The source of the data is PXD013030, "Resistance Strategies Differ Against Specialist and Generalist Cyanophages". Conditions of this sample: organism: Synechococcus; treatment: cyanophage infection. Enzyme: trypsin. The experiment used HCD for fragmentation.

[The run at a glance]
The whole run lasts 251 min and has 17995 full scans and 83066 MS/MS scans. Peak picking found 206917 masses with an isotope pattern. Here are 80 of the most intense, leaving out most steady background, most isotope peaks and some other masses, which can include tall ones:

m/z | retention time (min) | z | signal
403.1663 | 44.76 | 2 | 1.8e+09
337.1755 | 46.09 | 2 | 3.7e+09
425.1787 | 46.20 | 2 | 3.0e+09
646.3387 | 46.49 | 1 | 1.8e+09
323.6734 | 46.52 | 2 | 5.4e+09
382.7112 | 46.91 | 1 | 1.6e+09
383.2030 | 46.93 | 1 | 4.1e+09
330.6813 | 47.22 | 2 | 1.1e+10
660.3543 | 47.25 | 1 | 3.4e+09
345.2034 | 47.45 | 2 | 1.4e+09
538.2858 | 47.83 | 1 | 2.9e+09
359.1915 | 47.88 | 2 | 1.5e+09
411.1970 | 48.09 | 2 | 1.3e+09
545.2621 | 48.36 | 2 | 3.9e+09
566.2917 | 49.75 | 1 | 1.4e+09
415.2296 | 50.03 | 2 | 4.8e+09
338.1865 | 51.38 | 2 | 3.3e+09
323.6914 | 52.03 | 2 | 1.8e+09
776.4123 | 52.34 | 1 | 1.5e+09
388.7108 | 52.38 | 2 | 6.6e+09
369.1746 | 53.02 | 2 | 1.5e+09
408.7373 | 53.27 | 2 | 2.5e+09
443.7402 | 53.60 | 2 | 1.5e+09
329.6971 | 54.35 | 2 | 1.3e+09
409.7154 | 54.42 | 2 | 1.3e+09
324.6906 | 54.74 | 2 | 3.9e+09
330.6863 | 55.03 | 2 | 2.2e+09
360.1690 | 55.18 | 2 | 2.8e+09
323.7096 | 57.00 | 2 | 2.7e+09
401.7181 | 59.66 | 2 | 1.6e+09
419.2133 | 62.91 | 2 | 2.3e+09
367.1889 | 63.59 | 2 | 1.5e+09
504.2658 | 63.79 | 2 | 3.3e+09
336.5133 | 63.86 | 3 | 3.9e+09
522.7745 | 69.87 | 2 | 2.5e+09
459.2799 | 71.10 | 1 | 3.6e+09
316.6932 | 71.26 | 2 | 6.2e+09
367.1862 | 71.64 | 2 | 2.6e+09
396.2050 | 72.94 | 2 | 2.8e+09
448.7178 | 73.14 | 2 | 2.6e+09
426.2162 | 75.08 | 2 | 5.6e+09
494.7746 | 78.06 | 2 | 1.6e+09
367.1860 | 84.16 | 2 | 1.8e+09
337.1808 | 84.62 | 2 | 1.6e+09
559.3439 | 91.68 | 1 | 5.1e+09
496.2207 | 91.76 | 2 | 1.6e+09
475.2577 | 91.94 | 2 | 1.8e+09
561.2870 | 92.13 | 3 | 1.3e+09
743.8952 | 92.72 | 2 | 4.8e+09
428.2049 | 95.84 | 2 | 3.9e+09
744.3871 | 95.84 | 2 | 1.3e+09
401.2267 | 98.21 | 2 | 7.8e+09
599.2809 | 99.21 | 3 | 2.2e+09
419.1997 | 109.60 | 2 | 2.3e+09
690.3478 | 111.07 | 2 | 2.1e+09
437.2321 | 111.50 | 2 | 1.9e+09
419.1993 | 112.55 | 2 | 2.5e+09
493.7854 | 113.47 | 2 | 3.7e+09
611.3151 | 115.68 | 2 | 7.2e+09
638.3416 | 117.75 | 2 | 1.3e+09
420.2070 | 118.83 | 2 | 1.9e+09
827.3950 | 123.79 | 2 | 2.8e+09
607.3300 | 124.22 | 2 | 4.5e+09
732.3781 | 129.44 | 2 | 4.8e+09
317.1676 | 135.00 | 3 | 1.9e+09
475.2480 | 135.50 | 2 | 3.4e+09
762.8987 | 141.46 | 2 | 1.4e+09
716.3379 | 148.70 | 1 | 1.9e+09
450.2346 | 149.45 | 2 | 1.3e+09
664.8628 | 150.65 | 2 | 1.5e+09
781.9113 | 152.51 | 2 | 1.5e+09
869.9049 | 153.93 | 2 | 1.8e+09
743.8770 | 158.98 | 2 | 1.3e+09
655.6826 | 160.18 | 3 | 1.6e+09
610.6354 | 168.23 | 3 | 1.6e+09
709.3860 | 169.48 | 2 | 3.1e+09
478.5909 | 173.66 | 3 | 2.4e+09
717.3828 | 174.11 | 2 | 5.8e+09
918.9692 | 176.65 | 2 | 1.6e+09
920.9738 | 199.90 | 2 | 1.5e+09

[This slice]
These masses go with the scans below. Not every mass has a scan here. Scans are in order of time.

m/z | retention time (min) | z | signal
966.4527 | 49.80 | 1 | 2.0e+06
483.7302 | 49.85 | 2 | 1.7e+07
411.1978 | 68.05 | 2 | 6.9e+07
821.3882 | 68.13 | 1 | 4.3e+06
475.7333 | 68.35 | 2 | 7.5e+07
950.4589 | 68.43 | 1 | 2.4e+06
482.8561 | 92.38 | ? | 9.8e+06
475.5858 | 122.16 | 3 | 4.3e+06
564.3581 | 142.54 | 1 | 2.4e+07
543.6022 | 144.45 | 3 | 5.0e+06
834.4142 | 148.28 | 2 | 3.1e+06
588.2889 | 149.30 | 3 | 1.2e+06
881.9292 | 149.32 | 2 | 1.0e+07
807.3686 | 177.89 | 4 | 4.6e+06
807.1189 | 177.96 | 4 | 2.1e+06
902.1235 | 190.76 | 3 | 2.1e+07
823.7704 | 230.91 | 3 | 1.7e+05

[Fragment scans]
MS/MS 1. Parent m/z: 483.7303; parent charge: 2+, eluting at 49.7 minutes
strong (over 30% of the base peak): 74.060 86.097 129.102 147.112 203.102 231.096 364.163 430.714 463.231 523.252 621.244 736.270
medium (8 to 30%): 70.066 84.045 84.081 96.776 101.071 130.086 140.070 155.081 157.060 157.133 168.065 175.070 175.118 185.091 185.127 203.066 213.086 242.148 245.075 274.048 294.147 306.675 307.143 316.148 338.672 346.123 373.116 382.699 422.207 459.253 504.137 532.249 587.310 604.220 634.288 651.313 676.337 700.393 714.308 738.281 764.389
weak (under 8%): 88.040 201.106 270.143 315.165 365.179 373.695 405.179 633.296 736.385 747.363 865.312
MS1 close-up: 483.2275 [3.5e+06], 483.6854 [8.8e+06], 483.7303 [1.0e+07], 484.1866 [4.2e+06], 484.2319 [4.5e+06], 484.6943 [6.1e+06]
Ions assigned:
147.112  y1
294.147  y2
422.207  y3
523.252  y4
651.313  y5
764.389  y6
382.699  y6^2+
203.066  b2
316.148  b3
129.102  y1-H2O
130.086  y1-NH3
405.179  y3-NH3
459.253  y4-CH4SO
587.310  y5-CH4SO
633.296  y5-H2O
634.288  y5-NH3
700.393  y6-CH4SO
747.363  y6-NH3
373.695  y6-H2O^2+
175.070  a2
74.060  immonium T
84.045  immonium Q-NH3
84.081  immonium K-NH3
86.097  immonium L/I
88.040  immonium D
101.071  immonium Q
Assignment: SDLQTQM[Oxidation]K
Probability correct: 99%
Also possible: none

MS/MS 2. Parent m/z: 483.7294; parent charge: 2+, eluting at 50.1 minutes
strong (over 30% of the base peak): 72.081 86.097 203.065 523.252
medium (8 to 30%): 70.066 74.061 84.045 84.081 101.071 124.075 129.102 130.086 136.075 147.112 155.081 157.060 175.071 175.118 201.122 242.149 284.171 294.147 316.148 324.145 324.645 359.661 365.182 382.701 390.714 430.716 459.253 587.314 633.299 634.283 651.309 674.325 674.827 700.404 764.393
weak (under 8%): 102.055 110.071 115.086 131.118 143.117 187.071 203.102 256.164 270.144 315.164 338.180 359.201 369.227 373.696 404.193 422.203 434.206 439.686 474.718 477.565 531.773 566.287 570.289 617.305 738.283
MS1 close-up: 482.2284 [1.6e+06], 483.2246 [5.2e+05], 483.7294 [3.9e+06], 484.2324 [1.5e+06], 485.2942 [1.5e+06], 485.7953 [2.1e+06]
The same precursor as scan 1 and at about the same time. Recurring here: scan 1's b3, y1, y2, y3, y4, y5, y6 and y6^2+.
Ions assigned:
147.112  y1
294.147  y2
422.203  y3
523.252  y4
651.309  y5
764.393  y6
382.701  y6^2+
203.065  b2
316.148  b3
129.102  y1-H2O
130.086  y1-NH3
404.193  y3-H2O
459.253  y4-CH4SO
587.314  y5-CH4SO
633.299  y5-H2O
634.283  y5-NH3
373.696  y6-H2O^2+
175.071  a2
242.149  int(LQ)
74.061  immonium T
84.045  immonium Q-NH3
84.081  immonium K-NH3
86.097  immonium L/I
101.071  immonium Q
Assignment: SDLQTQM[Oxidation]K
Probability correct: 99%
Also possible: none

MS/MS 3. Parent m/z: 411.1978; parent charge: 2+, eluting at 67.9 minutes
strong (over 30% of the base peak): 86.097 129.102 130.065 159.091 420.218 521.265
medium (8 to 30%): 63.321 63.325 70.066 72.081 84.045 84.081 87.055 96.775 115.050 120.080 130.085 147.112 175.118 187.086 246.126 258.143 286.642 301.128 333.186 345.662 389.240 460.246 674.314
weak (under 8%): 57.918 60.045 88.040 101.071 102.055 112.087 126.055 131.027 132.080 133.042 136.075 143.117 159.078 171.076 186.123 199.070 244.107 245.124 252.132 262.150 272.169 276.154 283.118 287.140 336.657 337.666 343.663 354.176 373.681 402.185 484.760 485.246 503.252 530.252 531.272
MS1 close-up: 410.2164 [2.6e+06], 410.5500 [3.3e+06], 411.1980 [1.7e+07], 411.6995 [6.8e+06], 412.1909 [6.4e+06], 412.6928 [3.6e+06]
Ions assigned:
175.118  y1
262.150  y2
333.186  y3
420.218  y4
521.265  y5
354.176  y6^2+
115.050  b2
301.128  b3
245.124  y2-NH3
503.252  y5-H2O
252.132  y5-H2O^2+
345.662  y6-NH3^2+
373.681  y7-H2O^2+
283.118  b3-H2O
87.055  a2
244.107  int(GW)
60.045  immonium S
112.087  immonium R-NH3
159.091  immonium W
Assignment: GGWTSASR
Probability correct: 99%
Also possible: none

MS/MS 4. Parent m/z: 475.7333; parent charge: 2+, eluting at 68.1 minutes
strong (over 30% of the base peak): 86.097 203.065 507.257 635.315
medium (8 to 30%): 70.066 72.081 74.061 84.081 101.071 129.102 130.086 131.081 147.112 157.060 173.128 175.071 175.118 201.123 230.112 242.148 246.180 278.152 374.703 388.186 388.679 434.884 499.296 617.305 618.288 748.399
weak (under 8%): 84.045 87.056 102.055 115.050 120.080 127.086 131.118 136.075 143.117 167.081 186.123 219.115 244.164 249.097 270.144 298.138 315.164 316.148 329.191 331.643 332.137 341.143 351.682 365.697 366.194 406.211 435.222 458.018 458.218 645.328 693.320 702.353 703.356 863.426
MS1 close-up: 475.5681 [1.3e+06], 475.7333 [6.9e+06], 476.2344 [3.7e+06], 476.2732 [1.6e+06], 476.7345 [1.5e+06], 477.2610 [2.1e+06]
Relative to scan 2, the neutral mass is about 15.99 Da lighter. Recurring here: scan 2's b2, b3 and y1. Shifted by that mass: scan 2's y2 to 278.152, y3 to 406.211, y4 to 507.257, y5 to 635.315, y6 to 748.399.
Ions assigned:
147.112  y1
278.152  y2
406.211  y3
507.257  y4
635.315  y5
748.399  y6
374.703  y6^2+
863.426  y7
203.065  b2
316.148  b3
129.102  y1-H2O
130.086  y1-NH3
617.305  y5-H2O
618.288  y5-NH3
365.697  y6-H2O^2+
366.194  y6-NH3^2+
298.138  b3-H2O
175.071  a2
230.112  int(QT)
242.148  int(LQ)
74.061  immonium T
84.045  immonium Q-NH3
84.081  immonium K-NH3
86.097  immonium L/I
101.071  immonium Q
Assignment: SDLQTQMK
Probability correct: 99%
Also possible: none

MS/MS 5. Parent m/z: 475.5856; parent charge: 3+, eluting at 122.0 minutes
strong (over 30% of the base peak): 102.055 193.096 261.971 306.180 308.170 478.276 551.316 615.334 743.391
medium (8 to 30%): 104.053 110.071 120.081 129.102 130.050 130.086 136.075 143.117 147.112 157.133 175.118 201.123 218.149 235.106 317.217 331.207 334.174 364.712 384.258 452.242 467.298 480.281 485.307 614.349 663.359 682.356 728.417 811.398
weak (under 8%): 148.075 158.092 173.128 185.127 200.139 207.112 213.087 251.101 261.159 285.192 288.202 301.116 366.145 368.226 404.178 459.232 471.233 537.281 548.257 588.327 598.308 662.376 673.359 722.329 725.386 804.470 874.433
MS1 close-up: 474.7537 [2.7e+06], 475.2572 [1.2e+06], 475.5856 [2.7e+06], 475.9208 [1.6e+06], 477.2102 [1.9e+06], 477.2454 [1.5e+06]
Ions assigned:
147.112  y1
218.149  y2
317.217  y3
480.281  y4
551.316  y5
682.356  y6
811.398  y7
285.192  b3
384.258  b4
485.307  b5
614.349  b6
743.391  b7
874.433  b8
129.102  y1-H2O
130.086  y1-NH3
200.139  y2-H2O
201.123  y2-NH3
467.298  b5-H2O
725.386  b7-H2O
334.174  int(AYV)
366.145  int(MAY)
102.055  immonium E
104.053  immonium M
136.075  immonium Y
Assignment: KGVVTEEMAYVAK
Probability correct: 99%
Also possible: none

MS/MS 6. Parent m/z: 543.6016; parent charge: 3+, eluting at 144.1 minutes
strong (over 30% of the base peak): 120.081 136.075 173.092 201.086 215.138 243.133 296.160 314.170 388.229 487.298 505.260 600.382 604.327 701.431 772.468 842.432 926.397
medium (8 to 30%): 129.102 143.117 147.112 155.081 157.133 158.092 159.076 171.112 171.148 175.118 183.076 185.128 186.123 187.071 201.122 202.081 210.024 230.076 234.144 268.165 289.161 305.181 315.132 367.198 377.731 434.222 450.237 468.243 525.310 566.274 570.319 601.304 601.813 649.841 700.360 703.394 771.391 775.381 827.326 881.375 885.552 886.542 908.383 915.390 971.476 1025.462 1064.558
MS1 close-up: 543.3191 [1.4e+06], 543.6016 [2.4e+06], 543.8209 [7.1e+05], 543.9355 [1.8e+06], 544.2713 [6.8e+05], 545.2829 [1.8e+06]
Ions assigned:
147.112  y1
234.144  y2
305.181  y3
434.222  y4
505.260  y5
604.327  y6
703.394  y7
1064.558  y10
649.841  y12^2+
700.360  y13^2+
230.076  b2
827.326  b7
926.397  b8
1025.462  b9
129.102  y1-H2O
908.383  b8-H2O
202.081  a2
314.170  int(DVV)
120.081  immonium F
Assignment: [Carbamidomethyl]-GDTPHFDVVVAEASK
Probability correct: 45%
Also possible: GD[Carbamidomethyl]TPHFDVVVAEASK [25%]
The peaks do not settle the modification site.

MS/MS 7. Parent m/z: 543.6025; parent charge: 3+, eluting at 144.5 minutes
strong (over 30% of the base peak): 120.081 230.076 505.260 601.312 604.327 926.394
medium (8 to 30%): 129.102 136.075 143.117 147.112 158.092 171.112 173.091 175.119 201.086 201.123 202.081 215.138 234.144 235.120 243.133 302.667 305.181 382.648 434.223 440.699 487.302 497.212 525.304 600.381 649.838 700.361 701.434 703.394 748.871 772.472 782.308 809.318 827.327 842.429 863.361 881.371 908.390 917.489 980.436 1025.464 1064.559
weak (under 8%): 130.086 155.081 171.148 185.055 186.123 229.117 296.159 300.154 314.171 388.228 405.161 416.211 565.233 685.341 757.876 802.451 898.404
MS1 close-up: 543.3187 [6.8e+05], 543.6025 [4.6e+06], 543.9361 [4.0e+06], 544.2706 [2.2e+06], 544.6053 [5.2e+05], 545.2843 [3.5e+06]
Ions assigned:
147.112  y1
234.144  y2
305.181  y3
434.223  y4
505.260  y5
604.327  y6
302.667  y6^2+
703.394  y7
917.489  y9
1064.559  y10
601.312  y11^2+
649.838  y12^2+
700.361  y13^2+
757.876  y14^2+
230.076  b2
565.233  b5
827.327  b7
926.394  b8
1025.464  b9
129.102  y1-H2O
130.086  y1-NH3
416.211  y4-H2O
748.871  y14-H2O^2+
809.318  b7-H2O
405.161  b7-H2O^2+
908.390  b8-H2O
202.081  a2
898.404  a8
143.117  int(VA-CO)
171.112  int(VA)
173.091  int(AE-CO)
201.086  int(AE)
235.120  int(PH)
300.154  int(VAE)
314.171  int(DVV)
497.212  int(PHFD)
120.081  immonium F
Assignment: [Carbamidomethyl]-GDTPHFDVVVAEASK
Probability correct: 80%
Also possible: GD[Carbamidomethyl]TPHFDVVVAEASK [5%]
The peaks do not settle the modification site.

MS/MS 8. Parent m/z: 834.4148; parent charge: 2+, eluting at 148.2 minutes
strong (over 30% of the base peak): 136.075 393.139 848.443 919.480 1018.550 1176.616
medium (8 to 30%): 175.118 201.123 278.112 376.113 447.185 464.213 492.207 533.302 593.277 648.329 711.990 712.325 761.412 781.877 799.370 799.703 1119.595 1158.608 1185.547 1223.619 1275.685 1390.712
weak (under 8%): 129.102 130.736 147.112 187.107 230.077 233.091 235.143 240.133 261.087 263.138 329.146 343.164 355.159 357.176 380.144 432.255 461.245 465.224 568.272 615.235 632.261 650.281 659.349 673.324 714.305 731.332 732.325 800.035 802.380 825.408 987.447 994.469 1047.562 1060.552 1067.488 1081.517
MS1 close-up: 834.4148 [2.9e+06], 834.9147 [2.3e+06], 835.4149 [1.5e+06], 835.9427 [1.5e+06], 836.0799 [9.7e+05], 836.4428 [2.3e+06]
Ions assigned:
175.118  y1
432.255  y4
533.302  y5
648.329  y6
761.412  y7
848.443  y8
919.480  y9
1018.550  y10
1119.595  y11
1176.616  y12
1275.685  y13
1390.712  y14
278.112  b2
393.139  b3
492.207  b4
650.281  b6
1158.608  y12-H2O
261.087  b2-NH3
376.113  b3-NH3
632.261  b6-H2O
731.332  b7-H2O
464.213  a4
825.408  precursor-H2O^2+
201.123  int(TV)
230.077  int(ND)
329.146  int(NDV)
136.075  immonium Y
Assignment: YNDVGTVASIDTSGIR
Probability correct: 99%
Also possible: none

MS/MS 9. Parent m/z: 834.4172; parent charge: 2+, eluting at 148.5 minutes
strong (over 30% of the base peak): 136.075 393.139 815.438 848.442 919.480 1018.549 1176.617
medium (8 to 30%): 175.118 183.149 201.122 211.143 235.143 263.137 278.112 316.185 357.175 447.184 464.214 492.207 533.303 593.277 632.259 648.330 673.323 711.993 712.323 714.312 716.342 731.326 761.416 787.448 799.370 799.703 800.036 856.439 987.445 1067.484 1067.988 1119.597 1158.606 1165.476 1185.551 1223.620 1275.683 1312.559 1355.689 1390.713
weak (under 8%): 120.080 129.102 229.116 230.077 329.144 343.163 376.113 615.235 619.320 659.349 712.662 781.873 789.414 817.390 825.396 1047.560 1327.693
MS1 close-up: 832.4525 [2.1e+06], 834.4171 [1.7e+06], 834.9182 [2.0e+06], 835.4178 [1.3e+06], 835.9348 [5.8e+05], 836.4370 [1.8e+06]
The same precursor as scan 8 and at about the same time. Recurring here: that scan's y7, y8, y9, y10, y11, y12, y13 and y14.
Ions assigned:
175.118  y1
533.303  y5
648.330  y6
761.416  y7
848.442  y8
919.480  y9
1018.549  y10
1119.597  y11
1176.617  y12
1275.683  y13
1390.713  y14
278.112  b2
393.139  b3
492.207  b4
1158.606  y12-H2O
376.113  b3-NH3
632.259  b6-H2O
731.326  b7-H2O
464.214  a4
201.122  int(TV)
229.116  int(ID)
230.077  int(ND)
329.144  int(NDV)
136.075  immonium Y
Assignment: YNDVGTVASIDTSGIR
Probability correct: 99%
Also possible: none

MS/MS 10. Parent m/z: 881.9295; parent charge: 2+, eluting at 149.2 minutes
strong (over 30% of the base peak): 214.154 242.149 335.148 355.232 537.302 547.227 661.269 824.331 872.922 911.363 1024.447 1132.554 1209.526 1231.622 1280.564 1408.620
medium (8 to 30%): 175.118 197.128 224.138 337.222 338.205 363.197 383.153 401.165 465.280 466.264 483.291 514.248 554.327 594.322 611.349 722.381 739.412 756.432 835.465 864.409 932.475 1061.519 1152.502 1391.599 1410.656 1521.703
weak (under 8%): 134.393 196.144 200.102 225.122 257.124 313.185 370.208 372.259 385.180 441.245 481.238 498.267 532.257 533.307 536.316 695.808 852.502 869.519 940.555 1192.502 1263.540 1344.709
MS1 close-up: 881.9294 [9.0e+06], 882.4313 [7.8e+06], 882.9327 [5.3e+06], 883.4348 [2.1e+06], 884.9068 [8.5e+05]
Ions assigned:
175.118  y1
335.148  y2
547.227  y4
661.269  y5
824.331  y6
911.363  y7
1024.447  y8
1152.502  y9
1209.526  y10
1280.564  y11
1408.620  y12
1521.703  y13
242.149  b2
355.232  b3
483.291  b4
554.327  b5
611.349  b6
739.412  b7
1192.502  y10-NH3
1263.540  y11-NH3
1391.599  y12-NH3
695.808  y12-H2O^2+
224.138  b2-H2O
225.122  b2-NH3
337.222  b3-H2O
338.205  b3-NH3
465.280  b4-H2O
466.264  b4-NH3
536.316  b5-H2O
537.302  b5-NH3
594.322  b6-NH3
722.381  b7-NH3
835.465  b8-NH3
214.154  a2
872.922  precursor-H2O^2+
200.102  int(QA)
257.124  int(QAG)
313.185  int(LQA)
370.208  int(LQAG)
385.180  int(QAGQ)
Assignment: QLLQAGQLSYNPDC[Carbamidomethyl]R
Probability correct: 99%
Also possible: none
Likely co-fragmented peptide: DTTTIVAEGNEVAVSTR (2+), giving y3 363.197, b5 532.257, y9 932.475, y10 1061.519, y11 1132.554, y12 1231.622, y13 1344.709

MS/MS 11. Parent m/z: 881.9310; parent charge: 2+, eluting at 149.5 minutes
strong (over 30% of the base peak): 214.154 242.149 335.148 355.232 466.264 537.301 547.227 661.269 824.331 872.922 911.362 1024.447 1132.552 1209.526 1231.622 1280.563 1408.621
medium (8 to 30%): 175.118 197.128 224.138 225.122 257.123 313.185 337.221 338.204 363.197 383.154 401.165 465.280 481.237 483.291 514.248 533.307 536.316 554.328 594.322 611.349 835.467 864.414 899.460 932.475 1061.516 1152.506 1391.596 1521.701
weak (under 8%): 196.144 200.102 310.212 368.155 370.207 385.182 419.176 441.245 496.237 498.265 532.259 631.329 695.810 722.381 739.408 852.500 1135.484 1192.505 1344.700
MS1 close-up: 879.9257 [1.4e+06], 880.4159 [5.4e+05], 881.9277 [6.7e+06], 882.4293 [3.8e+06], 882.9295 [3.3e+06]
The same precursor as scan 10 and at about the same time. Recurring here: that scan's y6, y7, y8, y9, y10, y11, y12 and y13.
Ions assigned:
175.118  y1
335.148  y2
547.227  y4
661.269  y5
824.331  y6
911.362  y7
1024.447  y8
1152.506  y9
1209.526  y10
1280.563  y11
1408.621  y12
1521.701  y13
242.149  b2
355.232  b3
483.291  b4
554.328  b5
611.349  b6
739.408  b7
1135.484  y9-NH3
1192.505  y10-NH3
1391.596  y12-NH3
695.810  y12-H2O^2+
224.138  b2-H2O
225.122  b2-NH3
337.221  b3-H2O
338.204  b3-NH3
465.280  b4-H2O
466.264  b4-NH3
536.316  b5-H2O
537.301  b5-NH3
594.322  b6-NH3
722.381  b7-NH3
835.467  b8-NH3
214.154  a2
872.922  precursor-H2O^2+
200.102  int(QA)
257.123  int(QAG)
313.185  int(LQA)
370.207  int(LQAG)
385.182  int(QAGQ)
Assignment: QLLQAGQLSYNPDC[Carbamidomethyl]R
Probability correct: 99%
Also possible: none
Likely co-fragmented peptide: DTTTIVAEGNEVAVSTR (2+), giving y3 363.197, b4 419.176, b5 532.259, b6 631.329, y9 932.475, y10 1061.516, y11 1132.552, y12 1231.622, y13 1344.700

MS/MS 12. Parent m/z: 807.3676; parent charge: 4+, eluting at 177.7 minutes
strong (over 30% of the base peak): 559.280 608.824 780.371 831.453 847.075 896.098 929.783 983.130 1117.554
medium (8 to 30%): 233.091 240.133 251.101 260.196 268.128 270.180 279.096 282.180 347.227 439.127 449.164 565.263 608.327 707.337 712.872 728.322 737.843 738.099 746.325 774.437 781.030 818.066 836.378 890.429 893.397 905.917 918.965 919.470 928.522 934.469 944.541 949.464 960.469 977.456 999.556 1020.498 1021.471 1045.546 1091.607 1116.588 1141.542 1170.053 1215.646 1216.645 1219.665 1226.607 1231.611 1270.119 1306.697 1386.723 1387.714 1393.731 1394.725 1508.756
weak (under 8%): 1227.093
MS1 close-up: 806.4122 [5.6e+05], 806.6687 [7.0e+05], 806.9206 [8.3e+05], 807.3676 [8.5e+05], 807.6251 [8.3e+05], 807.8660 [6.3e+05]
Ions assigned:
260.196  y2
1045.546  y10
1116.588  y11
1231.611  y12
905.917  y17^2+
1141.542  y21^2+
1170.053  y22^2+
780.371  y22^3+
818.066  y23^3+
1270.119  y24^2+
847.075  y24^3+
896.098  y25^3+
929.783  y26^3+
983.130  y27^3+
1021.471  y28^3+
279.096  b2
439.127  b3
251.101  a2
Assignment: YDC[Carbamidomethyl]TFSLGDSLRPGC[Carbamidomethyl]QHDASDAAQLAELK selected as M+1
Probability correct: 90%
Also possible: none

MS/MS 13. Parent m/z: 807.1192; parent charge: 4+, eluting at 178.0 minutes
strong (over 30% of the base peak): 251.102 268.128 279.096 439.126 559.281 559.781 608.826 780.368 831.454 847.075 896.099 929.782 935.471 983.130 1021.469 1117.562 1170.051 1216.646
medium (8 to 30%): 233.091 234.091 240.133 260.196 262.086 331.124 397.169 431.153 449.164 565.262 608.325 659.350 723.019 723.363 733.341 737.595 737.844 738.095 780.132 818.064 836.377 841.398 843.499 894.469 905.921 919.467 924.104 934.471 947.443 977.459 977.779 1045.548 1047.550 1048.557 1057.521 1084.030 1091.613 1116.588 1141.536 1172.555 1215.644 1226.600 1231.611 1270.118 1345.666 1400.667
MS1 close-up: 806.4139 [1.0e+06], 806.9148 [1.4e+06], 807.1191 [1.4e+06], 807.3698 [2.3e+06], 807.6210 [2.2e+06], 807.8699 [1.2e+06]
Ions assigned:
260.196  y2
843.499  y8
1045.548  y10
1116.588  y11
1231.611  y12
905.921  y17^2+
1084.030  y20^2+
723.019  y20^3+
1141.536  y21^2+
1170.051  y22^2+
780.368  y22^3+
1226.600  y23^2+
818.064  y23^3+
1270.118  y24^2+
847.075  y24^3+
896.099  y25^3+
929.782  y26^3+
983.130  y27^3+
737.595  y27^4+
1021.469  y28^3+
279.096  b2
439.126  b3
251.102  a2
234.091  int(C[Carbamidomethyl]T-CO)
262.086  int(C[Carbamidomethyl]T)
737.844  y27^4+ isotope
738.095  y27^4+ 2nd isotope
Assignment: YDC[Carbamidomethyl]TFSLGDSLRPGC[Carbamidomethyl]QHDASDAAQLAELK
Probability correct: 99%
Also possible: none

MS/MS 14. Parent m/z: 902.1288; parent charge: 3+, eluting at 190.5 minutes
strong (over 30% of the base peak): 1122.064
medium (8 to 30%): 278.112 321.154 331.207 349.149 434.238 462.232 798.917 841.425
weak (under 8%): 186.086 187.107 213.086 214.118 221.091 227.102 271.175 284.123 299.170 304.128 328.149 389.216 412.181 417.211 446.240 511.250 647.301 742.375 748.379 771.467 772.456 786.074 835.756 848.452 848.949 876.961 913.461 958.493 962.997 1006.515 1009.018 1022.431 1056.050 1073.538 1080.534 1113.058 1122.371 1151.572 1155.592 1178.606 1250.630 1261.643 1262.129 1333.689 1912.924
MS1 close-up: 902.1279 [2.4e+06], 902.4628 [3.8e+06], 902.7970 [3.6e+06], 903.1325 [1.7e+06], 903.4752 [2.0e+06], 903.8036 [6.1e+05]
Ions assigned:
331.207  y3
798.917  y14^2+
848.452  y15^2+
876.961  y16^2+
958.493  y17^2+
1009.018  y18^2+
1073.538  y19^2+
1122.064  y20^2+
1178.606  y21^2+
221.091  b2
278.112  b3
349.149  b4
462.232  b5
1113.058  y20-H2O^2+
1262.129  y24-H2O^2+
321.154  a4
434.238  a5
186.086  int(GGA)
227.102  int(PE)
299.170  int(GGAI)
328.149  int(PET)
417.211  int(YGVP)
647.301  int(PETYGV)
848.949  y15^2+ isotope
Assignment: YGGAIPETYGVPVEEIQEGIRN[Deamidated]GVR
Probability correct: 85%
Also possible: none

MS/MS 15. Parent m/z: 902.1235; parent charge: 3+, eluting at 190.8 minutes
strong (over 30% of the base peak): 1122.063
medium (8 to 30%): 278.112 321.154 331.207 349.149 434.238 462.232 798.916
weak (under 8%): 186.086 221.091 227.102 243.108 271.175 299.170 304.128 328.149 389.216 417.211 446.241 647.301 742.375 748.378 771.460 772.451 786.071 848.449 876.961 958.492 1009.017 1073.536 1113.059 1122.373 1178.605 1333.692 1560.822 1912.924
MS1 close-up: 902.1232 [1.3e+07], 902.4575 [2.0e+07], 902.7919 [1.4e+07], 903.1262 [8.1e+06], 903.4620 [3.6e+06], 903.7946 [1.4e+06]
The same precursor as scan 14 and at about the same time. Shared peaks include that scan's y14^2+, y15^2+, y16^2+, y17^2+, y18^2+, y19^2+, y20^2+ and y21^2+.
Ions assigned:
331.207  y3
798.916  y14^2+
848.449  y15^2+
876.961  y16^2+
958.492  y17^2+
1009.017  y18^2+
1073.536  y19^2+
1122.063  y20^2+
1178.605  y21^2+
221.091  b2
278.112  b3
349.149  b4
462.232  b5
1113.059  y20-H2O^2+
321.154  a4
434.238  a5
186.086  int(GGA)
227.102  int(PE)
299.170  int(GGAI)
328.149  int(PET)
417.211  int(YGVP)
647.301  int(PETYGV)
Assignment: YGGAIPETYGVPVEEIQEGIRN[Deamidated]GVR
Probability correct: 95%
Also possible: none

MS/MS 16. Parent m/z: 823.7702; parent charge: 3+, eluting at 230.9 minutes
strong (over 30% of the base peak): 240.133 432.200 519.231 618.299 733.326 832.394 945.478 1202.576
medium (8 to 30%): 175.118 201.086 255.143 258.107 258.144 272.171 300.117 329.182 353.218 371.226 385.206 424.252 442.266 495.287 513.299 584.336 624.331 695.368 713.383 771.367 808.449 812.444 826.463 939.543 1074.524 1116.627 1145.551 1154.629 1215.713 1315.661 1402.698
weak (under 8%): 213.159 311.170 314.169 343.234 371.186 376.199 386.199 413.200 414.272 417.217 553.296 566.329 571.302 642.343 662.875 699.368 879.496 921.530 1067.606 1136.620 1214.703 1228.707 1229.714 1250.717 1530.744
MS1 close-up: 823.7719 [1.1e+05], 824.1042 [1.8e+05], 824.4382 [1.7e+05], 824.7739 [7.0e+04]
Ions assigned:
175.118  y1
272.171  y2
432.200  y3
519.231  y4
618.299  y5
733.326  y6
832.394  y7
945.478  y8
1074.524  y9
1145.551  y10
1202.576  y11
1315.661  y12
1402.698  y13
1530.744  y14
258.144  b3
371.226  b4
442.266  b5
513.299  b6
584.336  b7
713.383  b8
826.463  b9
939.543  b10
1067.606  b11
1154.629  b12
255.143  y2-NH3
240.133  b3-H2O
353.218  b4-H2O
424.252  b5-H2O
495.287  b6-H2O
566.329  b7-H2O
695.368  b8-H2O
808.449  b9-H2O
921.530  b10-H2O
1136.620  b12-H2O
343.234  a4
414.272  a5
201.086  int(AE)
213.159  int(VL)
258.107  int(GAE)
311.170  int(LQS-H2O)
314.169  int(AEL)
329.182  int(LQS)
385.206  int(AAEL)
386.199  int(QSLG)
Assignment: ASVLAAAELLQSLGAELVDVSC[Carbamidomethyl]PR
Probability correct: 99%
Also possible: none

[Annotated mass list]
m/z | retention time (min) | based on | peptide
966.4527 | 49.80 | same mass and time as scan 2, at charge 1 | SDLQTQM[Oxidation]K
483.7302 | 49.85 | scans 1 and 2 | SDLQTQM[Oxidation]K
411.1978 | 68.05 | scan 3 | GGWTSASR
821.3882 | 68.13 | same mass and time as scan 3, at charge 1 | GGWTSASR
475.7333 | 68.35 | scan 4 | SDLQTQMK
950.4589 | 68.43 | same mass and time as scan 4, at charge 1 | SDLQTQMK
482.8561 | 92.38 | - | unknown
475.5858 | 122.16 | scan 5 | KGVVTEEMAYVAK
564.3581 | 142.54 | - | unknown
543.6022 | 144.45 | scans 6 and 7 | [Carbamidomethyl]-GDTPHFDVVVAEASK (site uncertain)
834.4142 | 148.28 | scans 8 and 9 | YNDVGTVASIDTSGIR
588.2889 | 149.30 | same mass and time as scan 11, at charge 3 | QLLQAGQLSYNPDC[Carbamidomethyl]R
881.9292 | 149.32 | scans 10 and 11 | QLLQAGQLSYNPDC[Carbamidomethyl]R
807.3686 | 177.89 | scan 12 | YDC[Carbamidomethyl]TFSLGDSLRPGC[Carbamidomethyl]QHDASDAAQLAELK selected as M+1
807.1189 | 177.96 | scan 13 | YDC[Carbamidomethyl]TFSLGDSLRPGC[Carbamidomethyl]QHDASDAAQLAELK
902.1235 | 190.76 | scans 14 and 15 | YGGAIPETYGVPVEEIQEGIRN[Deamidated]GVR
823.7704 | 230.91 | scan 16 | ASVLAAAELLQSLGAELVDVSC[Carbamidomethyl]PR